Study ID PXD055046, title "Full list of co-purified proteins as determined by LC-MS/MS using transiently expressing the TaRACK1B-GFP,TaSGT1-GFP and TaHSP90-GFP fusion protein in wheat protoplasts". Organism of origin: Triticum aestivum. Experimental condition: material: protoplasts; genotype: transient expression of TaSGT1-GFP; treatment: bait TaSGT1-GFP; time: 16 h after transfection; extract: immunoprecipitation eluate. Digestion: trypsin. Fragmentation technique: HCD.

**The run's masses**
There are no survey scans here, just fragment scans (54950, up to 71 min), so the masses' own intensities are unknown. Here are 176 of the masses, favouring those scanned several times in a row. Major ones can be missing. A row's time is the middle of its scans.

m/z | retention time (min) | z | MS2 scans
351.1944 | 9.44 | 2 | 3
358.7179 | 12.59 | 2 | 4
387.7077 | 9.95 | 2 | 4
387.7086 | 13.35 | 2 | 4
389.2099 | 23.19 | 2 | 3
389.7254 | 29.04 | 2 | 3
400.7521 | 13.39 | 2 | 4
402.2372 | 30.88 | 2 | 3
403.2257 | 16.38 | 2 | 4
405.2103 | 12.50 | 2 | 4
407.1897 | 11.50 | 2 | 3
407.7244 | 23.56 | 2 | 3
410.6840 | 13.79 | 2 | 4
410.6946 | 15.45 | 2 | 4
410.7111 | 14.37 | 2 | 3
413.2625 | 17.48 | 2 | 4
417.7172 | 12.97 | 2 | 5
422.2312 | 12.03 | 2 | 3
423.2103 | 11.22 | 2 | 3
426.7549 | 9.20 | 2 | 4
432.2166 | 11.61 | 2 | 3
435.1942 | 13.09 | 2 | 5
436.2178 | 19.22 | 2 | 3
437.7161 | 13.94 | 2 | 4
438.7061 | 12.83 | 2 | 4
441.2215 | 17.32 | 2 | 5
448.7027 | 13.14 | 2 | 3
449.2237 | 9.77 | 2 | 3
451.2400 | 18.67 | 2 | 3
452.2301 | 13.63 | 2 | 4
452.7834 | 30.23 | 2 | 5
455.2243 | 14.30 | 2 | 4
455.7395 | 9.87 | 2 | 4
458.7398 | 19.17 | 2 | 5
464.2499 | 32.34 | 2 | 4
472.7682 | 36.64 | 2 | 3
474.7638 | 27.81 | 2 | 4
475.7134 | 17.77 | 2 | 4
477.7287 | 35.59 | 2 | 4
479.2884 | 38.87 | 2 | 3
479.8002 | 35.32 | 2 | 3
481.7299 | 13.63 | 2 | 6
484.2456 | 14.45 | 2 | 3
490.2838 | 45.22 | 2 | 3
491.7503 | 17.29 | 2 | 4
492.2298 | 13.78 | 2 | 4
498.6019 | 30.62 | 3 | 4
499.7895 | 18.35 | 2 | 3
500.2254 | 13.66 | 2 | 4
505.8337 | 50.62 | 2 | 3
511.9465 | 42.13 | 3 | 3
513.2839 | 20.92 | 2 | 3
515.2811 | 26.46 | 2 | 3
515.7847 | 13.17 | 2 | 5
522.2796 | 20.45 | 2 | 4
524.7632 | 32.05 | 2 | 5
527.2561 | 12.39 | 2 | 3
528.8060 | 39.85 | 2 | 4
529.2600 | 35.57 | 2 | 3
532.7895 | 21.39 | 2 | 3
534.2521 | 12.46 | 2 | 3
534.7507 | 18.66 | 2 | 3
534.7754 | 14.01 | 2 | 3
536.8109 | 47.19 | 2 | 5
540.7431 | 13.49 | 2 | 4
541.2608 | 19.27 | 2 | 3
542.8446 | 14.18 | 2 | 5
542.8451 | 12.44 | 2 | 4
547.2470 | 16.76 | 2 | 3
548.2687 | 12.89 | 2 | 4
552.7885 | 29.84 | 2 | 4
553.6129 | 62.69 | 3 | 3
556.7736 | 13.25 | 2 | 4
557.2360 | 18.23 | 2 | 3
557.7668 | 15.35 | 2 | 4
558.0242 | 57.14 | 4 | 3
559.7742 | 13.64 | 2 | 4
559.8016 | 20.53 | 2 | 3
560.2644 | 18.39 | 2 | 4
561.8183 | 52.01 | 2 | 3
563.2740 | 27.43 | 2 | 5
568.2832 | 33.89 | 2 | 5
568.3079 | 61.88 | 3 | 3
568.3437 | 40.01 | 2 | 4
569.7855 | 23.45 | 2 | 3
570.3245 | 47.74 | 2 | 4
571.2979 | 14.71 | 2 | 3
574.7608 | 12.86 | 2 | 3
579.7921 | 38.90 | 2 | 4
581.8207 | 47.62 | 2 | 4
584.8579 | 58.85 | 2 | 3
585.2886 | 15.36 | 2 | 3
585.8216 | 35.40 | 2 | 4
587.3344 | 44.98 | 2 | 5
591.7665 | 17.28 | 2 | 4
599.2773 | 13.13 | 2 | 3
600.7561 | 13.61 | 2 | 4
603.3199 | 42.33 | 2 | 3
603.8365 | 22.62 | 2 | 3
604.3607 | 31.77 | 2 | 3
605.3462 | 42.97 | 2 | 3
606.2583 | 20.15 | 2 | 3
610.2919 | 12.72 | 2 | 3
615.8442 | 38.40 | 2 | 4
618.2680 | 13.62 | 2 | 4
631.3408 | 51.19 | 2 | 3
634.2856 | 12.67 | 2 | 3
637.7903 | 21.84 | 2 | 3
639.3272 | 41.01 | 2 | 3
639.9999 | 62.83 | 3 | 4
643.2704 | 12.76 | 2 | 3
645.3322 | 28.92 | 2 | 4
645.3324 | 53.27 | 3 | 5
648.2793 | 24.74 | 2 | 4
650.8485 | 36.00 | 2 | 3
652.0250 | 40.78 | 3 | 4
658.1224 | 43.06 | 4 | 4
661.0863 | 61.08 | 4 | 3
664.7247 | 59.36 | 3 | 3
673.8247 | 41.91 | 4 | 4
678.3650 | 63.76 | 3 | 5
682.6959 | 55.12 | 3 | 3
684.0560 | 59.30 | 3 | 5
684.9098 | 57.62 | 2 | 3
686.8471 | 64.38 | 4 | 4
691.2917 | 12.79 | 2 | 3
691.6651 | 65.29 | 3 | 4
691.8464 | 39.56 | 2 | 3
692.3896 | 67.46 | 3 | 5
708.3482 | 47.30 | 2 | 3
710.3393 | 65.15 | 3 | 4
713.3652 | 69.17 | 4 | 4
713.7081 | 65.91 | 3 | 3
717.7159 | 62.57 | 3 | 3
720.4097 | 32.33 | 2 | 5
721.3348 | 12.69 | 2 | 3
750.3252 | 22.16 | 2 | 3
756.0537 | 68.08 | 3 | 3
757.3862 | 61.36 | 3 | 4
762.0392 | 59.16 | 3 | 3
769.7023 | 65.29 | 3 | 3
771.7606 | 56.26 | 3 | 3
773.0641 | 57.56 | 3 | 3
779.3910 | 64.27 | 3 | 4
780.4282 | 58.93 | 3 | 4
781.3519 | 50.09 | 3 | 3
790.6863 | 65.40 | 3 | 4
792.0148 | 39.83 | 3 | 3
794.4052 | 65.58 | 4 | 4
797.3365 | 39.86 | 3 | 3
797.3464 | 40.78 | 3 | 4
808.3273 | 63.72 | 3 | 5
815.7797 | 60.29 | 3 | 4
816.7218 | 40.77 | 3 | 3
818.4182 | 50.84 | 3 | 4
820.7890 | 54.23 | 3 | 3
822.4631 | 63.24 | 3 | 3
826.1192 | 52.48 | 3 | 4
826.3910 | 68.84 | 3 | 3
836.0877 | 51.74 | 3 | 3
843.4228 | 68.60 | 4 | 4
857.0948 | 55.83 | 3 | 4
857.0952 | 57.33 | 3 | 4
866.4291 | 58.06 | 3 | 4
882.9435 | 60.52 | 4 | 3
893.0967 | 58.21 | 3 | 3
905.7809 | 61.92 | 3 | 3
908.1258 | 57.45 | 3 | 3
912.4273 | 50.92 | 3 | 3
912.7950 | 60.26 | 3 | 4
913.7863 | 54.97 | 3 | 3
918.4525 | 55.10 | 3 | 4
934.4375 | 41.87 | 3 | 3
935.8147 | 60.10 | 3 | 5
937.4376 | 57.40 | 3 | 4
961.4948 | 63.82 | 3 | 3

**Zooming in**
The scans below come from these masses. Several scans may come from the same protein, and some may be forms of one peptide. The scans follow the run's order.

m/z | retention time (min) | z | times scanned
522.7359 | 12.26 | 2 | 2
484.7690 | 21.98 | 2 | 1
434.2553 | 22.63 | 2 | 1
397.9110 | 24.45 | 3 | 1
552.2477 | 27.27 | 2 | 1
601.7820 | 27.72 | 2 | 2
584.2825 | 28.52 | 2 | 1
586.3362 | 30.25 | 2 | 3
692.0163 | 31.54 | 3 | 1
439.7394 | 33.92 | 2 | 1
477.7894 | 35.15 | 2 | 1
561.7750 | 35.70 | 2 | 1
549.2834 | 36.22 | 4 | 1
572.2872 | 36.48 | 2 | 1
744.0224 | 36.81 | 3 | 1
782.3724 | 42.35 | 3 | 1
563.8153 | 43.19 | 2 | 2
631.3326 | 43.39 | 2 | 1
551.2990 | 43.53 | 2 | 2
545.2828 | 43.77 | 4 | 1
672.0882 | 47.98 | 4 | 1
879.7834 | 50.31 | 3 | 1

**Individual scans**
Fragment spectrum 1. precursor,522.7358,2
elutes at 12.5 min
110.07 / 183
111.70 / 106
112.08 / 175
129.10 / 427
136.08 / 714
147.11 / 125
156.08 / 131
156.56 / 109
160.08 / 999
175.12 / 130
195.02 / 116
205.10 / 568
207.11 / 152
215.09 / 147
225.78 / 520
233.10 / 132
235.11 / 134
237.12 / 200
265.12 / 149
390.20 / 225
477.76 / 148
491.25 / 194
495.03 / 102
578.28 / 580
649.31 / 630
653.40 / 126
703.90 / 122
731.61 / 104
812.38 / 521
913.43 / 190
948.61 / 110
Peak assignments: 129.10 is y1-H2O, 136.08 is immonium Y, 147.11 is y1, 205.10 is a2, 207.11 is internal-YA-CO, 215.09 is b2-H2O, 233.10 is b2, 235.11 is internal-YA, 237.12 is y4-H2O++, 390.20 is y3, 491.25 is y4, 578.28 is y5, 649.31 is y6, 812.38 is y7, 913.43 is y8
Top candidate: MTYASTNEK
Conf.: 0.99
Source protein: ADF-H domain-containing protein (LOC123105663, A0A1D5ZLT8)

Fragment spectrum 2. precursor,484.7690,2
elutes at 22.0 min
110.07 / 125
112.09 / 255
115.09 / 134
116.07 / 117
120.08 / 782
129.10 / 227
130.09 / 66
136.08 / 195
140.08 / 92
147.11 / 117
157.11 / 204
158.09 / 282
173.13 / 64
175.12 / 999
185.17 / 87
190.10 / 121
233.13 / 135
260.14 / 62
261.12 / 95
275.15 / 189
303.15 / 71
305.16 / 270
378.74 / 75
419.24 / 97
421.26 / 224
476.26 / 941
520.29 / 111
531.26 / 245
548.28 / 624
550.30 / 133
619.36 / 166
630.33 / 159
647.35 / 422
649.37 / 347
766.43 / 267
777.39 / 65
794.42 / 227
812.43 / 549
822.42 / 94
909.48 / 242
Peak assignments: 112.09 is immonium R-NH3, 120.08 is immonium F, 136.08 is immonium Y, 157.11 is y1-H2O, 158.09 is y1-NH3, 175.12 is y1, 303.15 is b2-NH3, 305.16 is y2-NH3, 419.24 is b3, 421.26 is y3, 476.26 is precursor-NH3++, 520.29 is a4, 531.26 is b4-NH3, 548.28 is b4, 550.30 is y4, 619.36 is a5, 630.33 is b5-NH3, 647.35 is b5, 649.37 is y5, 766.43 is a6, 777.39 is b6-NH3, 794.42 is b6, 812.43 is y6
Top candidate: RYVEVFR
Conf.: 0.99
Source protein: RRM domain-containing protein (CFC21_086224, A0A9R1IE17)

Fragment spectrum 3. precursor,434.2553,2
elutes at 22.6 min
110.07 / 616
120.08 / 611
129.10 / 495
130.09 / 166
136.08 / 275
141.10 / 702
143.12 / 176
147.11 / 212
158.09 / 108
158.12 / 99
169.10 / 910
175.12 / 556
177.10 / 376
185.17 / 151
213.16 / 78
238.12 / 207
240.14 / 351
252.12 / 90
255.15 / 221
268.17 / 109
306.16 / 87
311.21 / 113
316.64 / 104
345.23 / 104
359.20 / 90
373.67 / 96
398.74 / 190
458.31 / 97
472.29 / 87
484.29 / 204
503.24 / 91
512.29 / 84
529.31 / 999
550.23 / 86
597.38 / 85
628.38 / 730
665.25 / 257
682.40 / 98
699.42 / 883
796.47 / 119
Peak assignments: 141.10 is a2, 158.09 is y1-NH3, 169.10 is b2, 175.12 is y1, 240.14 is b3, 255.15 is y2-NH3, 268.17 is internal-PAV, 359.20 is y3, 398.74 is y8++, 472.29 is y4, 529.31 is y5, 628.38 is y6, 699.42 is y7, 796.47 is y8
Top candidate: APAVGLSPR
Conf.: 0.99
Source protein: Pectinesterase inhibitor domain-containing protein (CAMPLR22A2D_LOCUS306, A0A9R1EMN1)

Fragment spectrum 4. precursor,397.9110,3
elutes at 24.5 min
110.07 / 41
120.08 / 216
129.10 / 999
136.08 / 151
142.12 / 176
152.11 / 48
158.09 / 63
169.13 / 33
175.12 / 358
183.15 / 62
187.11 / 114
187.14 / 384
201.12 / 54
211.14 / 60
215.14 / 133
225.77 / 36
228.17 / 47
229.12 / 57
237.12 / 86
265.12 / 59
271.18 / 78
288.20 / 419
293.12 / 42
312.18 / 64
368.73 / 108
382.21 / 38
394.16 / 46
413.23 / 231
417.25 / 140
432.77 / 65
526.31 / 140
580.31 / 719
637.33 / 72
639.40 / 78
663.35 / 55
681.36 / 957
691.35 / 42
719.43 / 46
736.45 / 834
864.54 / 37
Peak assignments: 110.07 is immonium H, 158.09 is y1-NH3, 175.12 is y1, 201.12 is a2, 229.12 is b2, 312.18 is y2, 368.73 is y6++, 413.23 is y3, 432.77 is y7++, 526.31 is y4, 719.43 is y6-NH3, 736.45 is y6, 864.54 is y7
Top candidate: IDVKPLITHR
Conf.: 0.99
Source protein: Enoyl reductase (ER) domain-containing protein (LOC123155688, A0A3B6SJT3)

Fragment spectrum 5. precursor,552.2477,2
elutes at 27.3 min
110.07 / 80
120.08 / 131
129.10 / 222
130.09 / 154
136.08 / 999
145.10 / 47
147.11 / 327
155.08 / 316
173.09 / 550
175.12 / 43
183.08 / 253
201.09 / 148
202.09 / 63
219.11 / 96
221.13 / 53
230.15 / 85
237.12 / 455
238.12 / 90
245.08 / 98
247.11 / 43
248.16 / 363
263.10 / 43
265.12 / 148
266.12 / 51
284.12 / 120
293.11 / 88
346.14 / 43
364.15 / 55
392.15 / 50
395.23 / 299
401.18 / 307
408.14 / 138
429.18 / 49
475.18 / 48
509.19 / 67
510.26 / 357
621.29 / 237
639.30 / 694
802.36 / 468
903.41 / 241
Peak assignments: 120.08 is immonium F, 129.10 is y1-H2O, 130.09 is y1-NH3, 136.08 is immonium Y, 147.11 is y1, 173.09 is a2, 183.08 is b2-H2O, 201.09 is b2, 230.15 is y2-H2O, 237.12 is internal-TY-CO, 245.08 is internal-ED, 247.11 is internal-TY-H2O, 248.16 is y2, 263.10 is internal-DF, 265.12 is internal-TY, 284.12 is b3-H2O, 293.11 is internal-YE, 346.14 is internal-DFT-H2O, 364.15 is internal-DFT, 392.15 is internal-EDF, 395.23 is y3, 408.14 is internal-YED, 509.19 is internal-TYED, 510.26 is y4, 621.29 is y5-H2O, 639.30 is y5, 802.36 is y6, 903.41 is y7
Top candidate: EATYEDFTK
Conf.: 0.99
Source protein: ADF-H domain-containing protein (LOC123105663, A0A1D5ZLT8)

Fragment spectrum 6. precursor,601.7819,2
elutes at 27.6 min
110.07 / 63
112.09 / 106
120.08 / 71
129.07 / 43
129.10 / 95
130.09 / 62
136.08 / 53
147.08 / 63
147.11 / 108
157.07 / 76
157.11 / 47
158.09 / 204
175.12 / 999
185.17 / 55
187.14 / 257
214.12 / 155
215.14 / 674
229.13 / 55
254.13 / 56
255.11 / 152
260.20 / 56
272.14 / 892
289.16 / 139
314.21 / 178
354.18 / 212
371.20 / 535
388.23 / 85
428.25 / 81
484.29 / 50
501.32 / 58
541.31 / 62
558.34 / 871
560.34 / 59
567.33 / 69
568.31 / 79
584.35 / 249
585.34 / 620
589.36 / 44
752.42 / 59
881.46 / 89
Peak assignments: 129.10 is y1-H2O, 130.09 is y1-NH3, 136.08 is immonium Y, 147.08 is a2, 147.11 is y1, 260.20 is y2, 752.42 is y6, 881.46 is y7
Top candidate: SSM(ox)EYTEVLK
Conf.: 0.90
Source protein: RRM domain-containing protein (CFC21_086224, A0A9R1IE17)

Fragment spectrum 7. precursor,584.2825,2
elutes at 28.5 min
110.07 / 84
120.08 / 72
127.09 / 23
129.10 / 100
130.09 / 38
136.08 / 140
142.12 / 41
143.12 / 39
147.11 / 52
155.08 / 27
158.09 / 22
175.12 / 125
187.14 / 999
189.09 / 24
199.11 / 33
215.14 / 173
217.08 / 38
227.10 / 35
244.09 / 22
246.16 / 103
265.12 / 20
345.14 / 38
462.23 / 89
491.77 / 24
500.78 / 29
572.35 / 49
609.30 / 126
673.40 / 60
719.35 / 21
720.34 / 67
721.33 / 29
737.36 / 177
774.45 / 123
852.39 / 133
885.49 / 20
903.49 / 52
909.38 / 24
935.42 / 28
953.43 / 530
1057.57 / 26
Peak assignments: 120.08 is immonium F, 158.09 is y1-NH3, 175.12 is y1, 187.14 is a2, 189.09 is internal-TD-CO, 215.14 is b2, 217.08 is internal-TD, 244.09 is internal-DQ, 246.16 is y2, 345.14 is internal-TDQ, 462.23 is y4, 609.30 is y5, 719.35 is y6-H2O, 720.34 is y6-NH3, 737.36 is y6, 852.39 is y7, 935.42 is y8-H2O, 953.43 is y8
Top candidate: TITDQFSEAR
Conf.: 0.99
Source protein: Protein kinase domain-containing protein (CFC21_056871, A0A9R1KBK7)

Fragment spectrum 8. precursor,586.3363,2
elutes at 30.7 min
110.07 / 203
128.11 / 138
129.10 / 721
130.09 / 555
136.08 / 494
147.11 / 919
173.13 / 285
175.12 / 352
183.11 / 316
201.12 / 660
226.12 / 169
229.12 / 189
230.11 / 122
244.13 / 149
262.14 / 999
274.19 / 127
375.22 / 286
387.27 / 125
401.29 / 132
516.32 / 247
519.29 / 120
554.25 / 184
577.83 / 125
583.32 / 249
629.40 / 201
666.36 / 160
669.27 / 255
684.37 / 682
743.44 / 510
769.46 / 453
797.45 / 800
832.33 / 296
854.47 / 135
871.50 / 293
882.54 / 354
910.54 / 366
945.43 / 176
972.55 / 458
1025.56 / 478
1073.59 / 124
Peak assignments: 129.10 is y1-H2O, 130.09 is y1-NH3, 147.11 is y1, 173.13 is internal-SI-CO, 183.11 is internal-SI-H2O, 201.12 is internal-SI, 244.13 is y2-H2O, 262.14 is y2, 375.22 is y3, 577.83 is precursor-NH3++, 583.32 is b5, 666.36 is b6-H2O, 684.37 is b6, 769.46 is a7, 797.45 is b7, 882.54 is a8, 910.54 is b8, 1025.56 is b9
Top candidate: RPSIETILDK
Conf.: 0.99
Source protein: Protein kinase domain-containing protein (CFC21_056871, A0A9R1KBK7)
Probable second peptide in the scan: EVLYDYEDK (2+), giving 229.12 is b2, 554.25 is y4, 669.27 is y5, 832.33 is y6, 945.43 is y7

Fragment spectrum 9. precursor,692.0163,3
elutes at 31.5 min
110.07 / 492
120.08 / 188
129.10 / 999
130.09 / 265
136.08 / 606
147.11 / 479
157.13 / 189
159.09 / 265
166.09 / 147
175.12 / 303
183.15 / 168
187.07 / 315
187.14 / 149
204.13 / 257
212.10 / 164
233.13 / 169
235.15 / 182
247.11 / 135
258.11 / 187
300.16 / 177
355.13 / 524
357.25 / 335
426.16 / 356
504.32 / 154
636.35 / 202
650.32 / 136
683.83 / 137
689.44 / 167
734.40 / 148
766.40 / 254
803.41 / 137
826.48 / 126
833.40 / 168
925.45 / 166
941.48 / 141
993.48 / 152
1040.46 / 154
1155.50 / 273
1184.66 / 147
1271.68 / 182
Peak assignments: 110.07 is immonium H, 120.08 is immonium F, 129.10 is y1-H2O, 130.09 is y1-NH3, 147.11 is y1, 187.07 is b2, 247.11 is internal-VM(ox), 258.11 is b3, 355.13 is b4-H2O, 357.25 is y3, 426.16 is b5-H2O, 504.32 is y4, 636.35 is y12++, 689.44 is y6, 734.40 is y14-CH4SO++, 766.40 is y14++, 1184.66 is y11, 1271.68 is y12
Top candidate: EGADAVM(ox)LSGETAHGKFPLK
Conf.: 0.99
Source protein: Pyruvate kinase (CFC21_041635, A0A9R1JUE8)

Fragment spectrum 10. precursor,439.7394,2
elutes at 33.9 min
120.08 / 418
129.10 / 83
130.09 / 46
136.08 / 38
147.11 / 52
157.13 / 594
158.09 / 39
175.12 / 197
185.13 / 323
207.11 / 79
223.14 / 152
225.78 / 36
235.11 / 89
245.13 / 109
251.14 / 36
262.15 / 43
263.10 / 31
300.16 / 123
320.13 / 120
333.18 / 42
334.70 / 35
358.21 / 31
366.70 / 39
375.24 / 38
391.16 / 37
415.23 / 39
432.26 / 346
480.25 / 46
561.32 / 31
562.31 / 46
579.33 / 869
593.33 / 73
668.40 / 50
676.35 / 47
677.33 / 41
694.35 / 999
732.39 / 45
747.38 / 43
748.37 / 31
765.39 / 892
Peak assignments: 120.08 is immonium F, 157.13 is a2, 158.09 is y1-NH3, 175.12 is y1, 185.13 is b2, 235.11 is internal-DF-CO, 245.13 is y2-NH3, 262.15 is y2, 263.10 is internal-DF, 300.16 is b3, 320.13 is internal-DFG, 358.21 is y3-NH3, 375.24 is y3, 391.16 is internal-ADFG, 415.23 is y4-NH3, 432.26 is y4, 561.32 is y5-H2O, 579.33 is y5, 676.35 is y6-H2O, 677.33 is y6-NH3, 694.35 is y6, 747.38 is y7-H2O, 765.39 is y7
Top candidate: IADFGISR
Conf.: 0.20
Next best: LADFGLSR, 0.20; IADFGLSR, 0.20; LADFGISR, 0.20
These differ only by I and L, which have the same mass.
Source protein: Protein kinase domain-containing protein (CFC21_056871, A0A9R1KBK7)

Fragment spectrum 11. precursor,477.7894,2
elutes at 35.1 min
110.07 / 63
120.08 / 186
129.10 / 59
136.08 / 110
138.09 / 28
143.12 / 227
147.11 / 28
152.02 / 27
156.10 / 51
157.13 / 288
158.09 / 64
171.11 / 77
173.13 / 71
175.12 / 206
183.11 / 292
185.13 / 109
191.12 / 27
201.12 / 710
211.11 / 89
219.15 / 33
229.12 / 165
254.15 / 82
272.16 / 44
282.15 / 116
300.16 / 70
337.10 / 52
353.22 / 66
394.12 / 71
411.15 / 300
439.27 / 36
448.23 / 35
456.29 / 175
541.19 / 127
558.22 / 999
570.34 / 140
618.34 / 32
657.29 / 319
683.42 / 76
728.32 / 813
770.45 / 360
Peak assignments: 157.13 is a2, 158.09 is y1-NH3, 175.12 is y1, 185.13 is b2, 254.15 is b3-H2O, 272.16 is b3, 439.27 is y4-NH3, 456.29 is y4, 570.34 is y5, 683.42 is y6, 770.45 is y7
Top candidate: ALSLNPALR
Conf.: 0.99
Source protein: Uncharacterized protein (LOC123113578, A0A3B6LT34)

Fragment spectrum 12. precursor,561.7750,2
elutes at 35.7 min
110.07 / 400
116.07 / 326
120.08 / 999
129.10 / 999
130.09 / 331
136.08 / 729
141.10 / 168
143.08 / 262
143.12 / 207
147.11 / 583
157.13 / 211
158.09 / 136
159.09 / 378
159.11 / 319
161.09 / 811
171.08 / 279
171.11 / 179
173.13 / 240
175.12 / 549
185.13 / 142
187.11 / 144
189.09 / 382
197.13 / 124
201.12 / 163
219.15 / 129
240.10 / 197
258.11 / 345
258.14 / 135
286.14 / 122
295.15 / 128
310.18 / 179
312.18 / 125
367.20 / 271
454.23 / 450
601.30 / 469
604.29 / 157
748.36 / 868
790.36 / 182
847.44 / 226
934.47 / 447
Peak assignments: 120.08 is immonium F, 129.10 is y1-H2O, 130.09 is y1-NH3, 136.08 is immonium Y, 147.11 is y1, 159.11 is internal-SV-CO, 161.09 is a2, 171.08 is b2-H2O, 187.11 is internal-SV, 189.09 is b2, 258.11 is b3-H2O, 295.15 is internal-FF, 310.18 is y2, 367.20 is y3, 454.23 is y4, 601.30 is y5, 748.36 is y6, 847.44 is y7, 934.47 is y8
Top candidate: TSSVFFSGYK
Conf.: 0.99
Source protein: C2H2-type domain-containing protein (CFC21_014285, A0A9R1DTW3)

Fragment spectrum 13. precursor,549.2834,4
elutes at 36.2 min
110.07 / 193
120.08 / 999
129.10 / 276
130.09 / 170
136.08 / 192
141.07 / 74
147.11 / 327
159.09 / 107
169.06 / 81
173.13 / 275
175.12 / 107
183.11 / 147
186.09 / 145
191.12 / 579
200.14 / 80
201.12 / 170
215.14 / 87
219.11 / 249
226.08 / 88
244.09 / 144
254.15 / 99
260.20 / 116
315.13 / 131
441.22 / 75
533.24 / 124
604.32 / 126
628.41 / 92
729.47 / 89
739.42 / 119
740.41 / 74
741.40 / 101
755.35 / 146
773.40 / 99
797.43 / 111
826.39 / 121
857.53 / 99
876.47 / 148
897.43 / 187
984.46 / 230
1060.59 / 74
Peak assignments: 110.07 is immonium H, 120.08 is immonium F, 129.10 is y1-H2O, 130.09 is y1-NH3, 147.11 is y1, 186.09 is internal-AN, 191.12 is a2, 219.11 is b2, 226.08 is internal-NE-H2O, 244.09 is internal-NE, 260.20 is y2, 315.13 is internal-ANE, 533.24 is b5, 604.32 is y10++, 739.42 is y6, 773.40 is y13-NH3++, 876.47 is y7, 1060.59 is y9
Top candidate: AFANEVQNIM(ox)ALHHENVLK
Conf.: 0.90
Source protein: Protein kinase domain-containing protein (CFC21_056871, A0A9R1KBK7)

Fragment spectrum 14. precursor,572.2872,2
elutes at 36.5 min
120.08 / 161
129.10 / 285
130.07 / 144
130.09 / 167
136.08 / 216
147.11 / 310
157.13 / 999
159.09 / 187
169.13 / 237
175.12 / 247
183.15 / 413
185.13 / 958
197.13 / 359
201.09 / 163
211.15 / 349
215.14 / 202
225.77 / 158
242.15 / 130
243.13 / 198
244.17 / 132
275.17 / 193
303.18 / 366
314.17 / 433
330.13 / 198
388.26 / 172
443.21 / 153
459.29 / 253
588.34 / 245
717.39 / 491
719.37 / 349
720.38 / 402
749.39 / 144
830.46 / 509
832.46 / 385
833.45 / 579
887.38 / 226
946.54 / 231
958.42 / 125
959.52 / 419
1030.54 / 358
Peak assignments: no ion series assigned
Top candidate: no peptide assigned

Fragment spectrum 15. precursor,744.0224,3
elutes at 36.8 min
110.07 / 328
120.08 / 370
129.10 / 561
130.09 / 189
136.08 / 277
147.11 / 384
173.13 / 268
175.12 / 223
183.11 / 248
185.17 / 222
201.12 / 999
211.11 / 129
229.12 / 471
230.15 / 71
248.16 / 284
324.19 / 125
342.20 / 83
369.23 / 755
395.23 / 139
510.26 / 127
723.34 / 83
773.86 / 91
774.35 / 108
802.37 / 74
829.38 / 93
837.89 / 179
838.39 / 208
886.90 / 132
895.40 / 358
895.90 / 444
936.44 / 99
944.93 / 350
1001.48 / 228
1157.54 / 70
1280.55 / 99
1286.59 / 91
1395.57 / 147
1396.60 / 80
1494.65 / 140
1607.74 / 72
Compared with scan 5, this peptide measures about 1126.56 Da heavier. Shared peaks include scan 5's y1, y2, y3, y4 and y6.
Peak assignments: 120.08 is immonium F, 129.10 is y1-H2O, 130.09 is y1-NH3, 136.08 is immonium Y, 147.11 is y1, 201.12 is a2, 211.11 is b2-H2O, 229.12 is b2, 230.15 is y2-H2O, 248.16 is y2, 324.19 is b3-H2O, 342.20 is b3, 395.23 is y3, 510.26 is y4, 723.34 is y12++, 773.86 is y13++, 802.37 is y6, 837.89 is y14++, 838.39 is y14++ iso1, 895.40 is y15++, 895.90 is y15++ iso1, 944.93 is y16++, 1001.48 is y17++
Top candidate: EVIVDQTGEREATYEDFTK
Conf.: 0.99
Source protein: ADF-H domain-containing protein (LOC123105663, A0A1D5ZLT8)

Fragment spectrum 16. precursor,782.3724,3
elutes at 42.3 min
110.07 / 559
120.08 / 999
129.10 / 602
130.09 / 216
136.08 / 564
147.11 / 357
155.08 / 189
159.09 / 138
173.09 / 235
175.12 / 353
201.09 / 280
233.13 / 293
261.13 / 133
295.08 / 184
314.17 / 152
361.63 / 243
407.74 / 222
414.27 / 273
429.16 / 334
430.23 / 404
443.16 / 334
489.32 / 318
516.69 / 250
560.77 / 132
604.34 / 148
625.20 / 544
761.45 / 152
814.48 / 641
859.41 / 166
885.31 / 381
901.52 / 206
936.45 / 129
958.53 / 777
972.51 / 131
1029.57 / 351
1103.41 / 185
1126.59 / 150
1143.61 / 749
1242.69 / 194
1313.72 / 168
Peak assignments: 120.08 is immonium F, 136.08 is immonium Y, 175.12 is y1, 233.13 is internal-PY-CO, 261.13 is internal-PY, 295.08 is b2, 407.74 is y7++, 430.23 is internal-DVSK, 489.32 is y4, 604.34 is y5, 625.20 is b5, 814.48 is y7, 885.31 is b7, 958.53 is y9, 1029.57 is y10, 1103.41 is b9, 1126.59 is y11-NH3, 1143.61 is y11, 1242.69 is y12, 1313.72 is y13
Top candidate: M(ox)M(ox)ESNPYFAVNAGSPLDVSKR
Conf.: 0.90
Source protein: RRM domain-containing protein (CFC21_086224, A0A9R1IE17)

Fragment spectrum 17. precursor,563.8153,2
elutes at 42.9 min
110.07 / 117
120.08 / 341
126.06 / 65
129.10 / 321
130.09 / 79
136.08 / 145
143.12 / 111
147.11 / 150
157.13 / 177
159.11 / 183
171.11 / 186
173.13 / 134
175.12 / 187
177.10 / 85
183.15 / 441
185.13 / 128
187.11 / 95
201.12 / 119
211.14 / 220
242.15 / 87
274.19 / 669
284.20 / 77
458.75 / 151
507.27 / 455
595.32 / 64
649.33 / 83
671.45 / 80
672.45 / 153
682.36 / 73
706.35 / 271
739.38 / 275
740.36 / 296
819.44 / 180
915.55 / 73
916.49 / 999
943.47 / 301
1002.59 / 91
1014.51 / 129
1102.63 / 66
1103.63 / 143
Peak assignments: 136.08 is immonium Y, 143.12 is internal-LG-CO, 171.11 is internal-LG, 175.12 is y1, 183.15 is a2, 211.14 is b2, 274.19 is y2, 458.75 is y8++, 507.27 is y9++, 649.33 is y5, 706.35 is y6, 819.44 is y7, 916.49 is y8
Top candidate: LPPLGPYDVR
Conf.: 0.99
Source protein: Enoyl reductase (ER) domain-containing protein (LOC123155688, A0A3B6SJT3)

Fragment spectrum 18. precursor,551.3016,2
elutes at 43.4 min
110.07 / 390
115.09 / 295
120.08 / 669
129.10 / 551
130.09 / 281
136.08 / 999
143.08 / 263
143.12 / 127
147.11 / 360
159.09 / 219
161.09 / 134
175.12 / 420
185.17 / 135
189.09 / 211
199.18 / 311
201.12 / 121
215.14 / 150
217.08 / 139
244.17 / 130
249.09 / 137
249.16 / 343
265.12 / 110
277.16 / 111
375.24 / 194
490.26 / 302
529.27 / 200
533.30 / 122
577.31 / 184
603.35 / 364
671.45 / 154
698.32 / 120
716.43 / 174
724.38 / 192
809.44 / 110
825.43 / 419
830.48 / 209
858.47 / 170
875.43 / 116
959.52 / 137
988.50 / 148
Peak assignments: 115.09 is a2, 143.08 is b2, 175.12 is y1, 375.24 is y3, 490.26 is y4, 603.35 is y5, 716.43 is y6, 830.48 is y7, 959.52 is y8
Top candidate: AAENLLDSLR
Conf.: 0.90
Source protein: Tetratricopeptide repeat protein 38 (CFC21_056254, A0A9R1GGW5)

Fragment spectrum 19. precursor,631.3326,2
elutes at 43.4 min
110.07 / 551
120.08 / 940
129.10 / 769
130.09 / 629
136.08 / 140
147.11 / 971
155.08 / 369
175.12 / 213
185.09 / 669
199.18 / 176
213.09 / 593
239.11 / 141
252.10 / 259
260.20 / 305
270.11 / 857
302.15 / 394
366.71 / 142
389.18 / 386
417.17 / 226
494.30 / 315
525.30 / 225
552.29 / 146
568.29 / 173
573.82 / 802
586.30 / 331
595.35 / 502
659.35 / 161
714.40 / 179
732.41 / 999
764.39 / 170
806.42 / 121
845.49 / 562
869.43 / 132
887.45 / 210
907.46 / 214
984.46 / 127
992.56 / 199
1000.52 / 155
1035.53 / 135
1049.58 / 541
Peak assignments: 110.07 is immonium H, 120.08 is immonium F, 129.10 is y1-H2O, 130.09 is y1-NH3, 147.11 is y1, 155.08 is internal-PG, 185.09 is a2, 213.09 is b2, 239.11 is internal-HT, 252.10 is b3-H2O, 260.20 is y2, 270.11 is b3, 302.15 is internal-PGF, 366.71 is y6++, 494.30 is y4, 525.30 is y9++, 552.29 is internal-PGFIH, 573.82 is y10++, 595.35 is y5, 714.40 is y6-H2O, 732.41 is y6, 845.49 is y7, 984.46 is b9-H2O, 992.56 is y8, 1049.58 is y9
Top candidate: DPGFIHTSFLK
Conf.: 0.99

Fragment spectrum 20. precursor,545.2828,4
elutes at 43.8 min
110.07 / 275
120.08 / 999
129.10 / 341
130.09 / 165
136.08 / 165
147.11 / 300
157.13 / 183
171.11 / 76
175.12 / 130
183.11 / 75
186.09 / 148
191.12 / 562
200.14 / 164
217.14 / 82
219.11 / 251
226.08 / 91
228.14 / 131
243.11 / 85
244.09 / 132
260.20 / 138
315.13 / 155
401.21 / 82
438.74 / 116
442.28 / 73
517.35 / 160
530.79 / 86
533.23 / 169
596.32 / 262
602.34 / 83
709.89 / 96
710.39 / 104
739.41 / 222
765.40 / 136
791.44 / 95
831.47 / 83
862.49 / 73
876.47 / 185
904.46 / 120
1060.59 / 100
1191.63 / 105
Compared with scan 13, this peptide measures about 16.00 Da lighter. Shared peaks include that scan's b2, b5, y1, y2, y6, y7 and y9. Shifted by that mass, divided by the ion's charge: scan 13's y10++ to 596.32.
Peak assignments: 110.07 is immonium H, 120.08 is immonium F, 129.10 is y1-H2O, 130.09 is y1-NH3, 147.11 is y1, 186.09 is internal-AN, 191.12 is a2, 200.14 is internal-VQ-CO, 219.11 is b2, 226.08 is internal-NE-H2O, 228.14 is internal-VQ, 243.11 is internal-QN, 244.09 is internal-NE, 260.20 is y2, 315.13 is internal-ANE, 438.74 is y7++, 530.79 is y9++, 533.23 is b5, 596.32 is y10++, 709.89 is y12++, 710.39 is y12++ iso1, 739.41 is y6, 765.40 is y13-NH3++, 876.47 is y7, 1060.59 is y9, 1191.63 is y10
Top candidate: AFANEVQNIMALHHENVLK
Conf.: 0.99
Source protein: Protein kinase domain-containing protein (CFC21_056871, A0A9R1KBK7)

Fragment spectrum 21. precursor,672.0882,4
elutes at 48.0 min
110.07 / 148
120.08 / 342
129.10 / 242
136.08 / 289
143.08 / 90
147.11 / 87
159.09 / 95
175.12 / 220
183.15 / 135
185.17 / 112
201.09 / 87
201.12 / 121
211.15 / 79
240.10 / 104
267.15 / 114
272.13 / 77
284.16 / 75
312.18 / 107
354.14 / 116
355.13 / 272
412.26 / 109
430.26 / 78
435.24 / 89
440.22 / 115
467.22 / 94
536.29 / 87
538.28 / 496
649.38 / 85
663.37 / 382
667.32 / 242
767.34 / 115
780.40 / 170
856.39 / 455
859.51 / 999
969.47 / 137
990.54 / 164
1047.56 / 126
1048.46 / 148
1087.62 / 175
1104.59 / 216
Peak assignments: 110.07 is immonium H, 136.08 is immonium Y, 175.12 is y1, 272.13 is internal-AAE, 312.18 is y2, 538.28 is y4, 667.32 is y5, 767.34 is b6-H2O, 780.40 is y6, 856.39 is b7, 969.47 is b8, 990.54 is y8, 1047.56 is y9, 1104.59 is y10
Top candidate: KQDYYSAIAAEVNQGGPLLEPEHR
Conf.: 0.90
Source protein: a variant or close relative of RRM domain-containing protein (CFC21_086224, A0A9R1IE17)

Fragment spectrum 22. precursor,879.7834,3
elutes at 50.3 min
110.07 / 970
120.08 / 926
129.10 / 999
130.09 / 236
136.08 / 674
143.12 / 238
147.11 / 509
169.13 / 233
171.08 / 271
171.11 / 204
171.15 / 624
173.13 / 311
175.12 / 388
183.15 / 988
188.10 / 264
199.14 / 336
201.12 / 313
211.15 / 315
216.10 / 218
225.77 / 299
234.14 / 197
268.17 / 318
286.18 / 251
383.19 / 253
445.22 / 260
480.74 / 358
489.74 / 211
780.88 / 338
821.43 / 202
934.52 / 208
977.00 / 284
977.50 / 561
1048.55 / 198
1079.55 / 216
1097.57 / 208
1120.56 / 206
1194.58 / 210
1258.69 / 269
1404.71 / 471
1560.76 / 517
Peak assignments: no ion series assigned
Top candidate: unknown

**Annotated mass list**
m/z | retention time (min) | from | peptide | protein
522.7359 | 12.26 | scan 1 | MTYASTNEK | ADF-H domain-containing protein (A0A1D5ZLT8)
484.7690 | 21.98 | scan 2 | RYVEVFR | RRM domain-containing protein (A0A9R1IE17)
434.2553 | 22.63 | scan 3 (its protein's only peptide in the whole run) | APAVGLSPR | Pectinesterase inhibitor domain-containing protein (A0A9R1EMN1) (rests on one peptide)
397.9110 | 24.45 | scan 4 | IDVKPLITHR | Enoyl reductase (ER) domain-containing protein (A0A3B6SJT3)
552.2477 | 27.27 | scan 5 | EATYEDFTK | ADF-H domain-containing protein (A0A1D5ZLT8)
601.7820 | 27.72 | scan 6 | SSM(ox)EYTEVLK | RRM domain-containing protein (A0A9R1IE17)
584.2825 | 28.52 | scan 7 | TITDQFSEAR | Protein kinase domain-containing protein (A0A9R1KBK7)
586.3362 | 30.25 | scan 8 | RPSIETILDK | Protein kinase domain-containing protein (A0A9R1KBK7)
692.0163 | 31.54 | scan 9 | EGADAVM(ox)LSGETAHGKFPLK | Pyruvate kinase (A0A9R1JUE8)
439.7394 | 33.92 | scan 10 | IADFGISR (I or L uncertain) | Protein kinase domain-containing protein (A0A9R1KBK7)
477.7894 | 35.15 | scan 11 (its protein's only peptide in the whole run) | ALSLNPALR | Uncharacterized protein (A0A3B6LT34) (rests on one peptide)
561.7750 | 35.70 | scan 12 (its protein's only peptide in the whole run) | TSSVFFSGYK | C2H2-type domain-containing protein (A0A9R1DTW3) (rests on one peptide)
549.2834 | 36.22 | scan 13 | AFANEVQNIM(ox)ALHHENVLK | Protein kinase domain-containing protein (A0A9R1KBK7)
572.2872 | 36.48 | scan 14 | unlabelled | -
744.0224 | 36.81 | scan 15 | EVIVDQTGEREATYEDFTK | ADF-H domain-containing protein (A0A1D5ZLT8)
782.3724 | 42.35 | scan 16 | M(ox)M(ox)ESNPYFAVNAGSPLDVSKR | RRM domain-containing protein (A0A9R1IE17)
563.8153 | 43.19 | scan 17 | LPPLGPYDVR | Enoyl reductase (ER) domain-containing protein (A0A3B6SJT3)
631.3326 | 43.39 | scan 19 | DPGFIHTSFLK | -
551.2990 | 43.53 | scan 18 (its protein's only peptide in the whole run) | AAENLLDSLR | Tetratricopeptide repeat protein 38 (A0A9R1GGW5) (rests on one peptide)
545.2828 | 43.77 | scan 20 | AFANEVQNIMALHHENVLK | Protein kinase domain-containing protein (A0A9R1KBK7)
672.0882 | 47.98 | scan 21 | KQDYYSAIAAEVNQGGPLLEPEHR | a variant or close relative of RRM domain-containing protein (A0A9R1IE17)
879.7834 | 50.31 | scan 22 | unlabelled | -

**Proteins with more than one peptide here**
- Scans 1, 5 and 15: 3 peptides of ADF-H domain-containing protein (LOC123105663, A0A1D5ZLT8). These scans cover residues 39-57 and 100-108 of its 138 residues.
- Scans 2, 6, 16 and 21: 4 peptides of RRM domain-containing protein (CFC21_086224, A0A9R1IE17) or of its close relatives.
- Scans 4 and 17: 2 peptides of Enoyl reductase (ER) domain-containing protein (LOC123155688, A0A3B6SJT3). These scans cover residues 37-46 and 328-337 of its 365 residues.
- Scans 7, 8, 10, 13 and 20: 4 peptides of Protein kinase domain-containing protein (CFC21_056871, A0A9R1KBK7). These scans cover residues 27-36, 73-91, 185-192 and 302-311 of its 321 residues.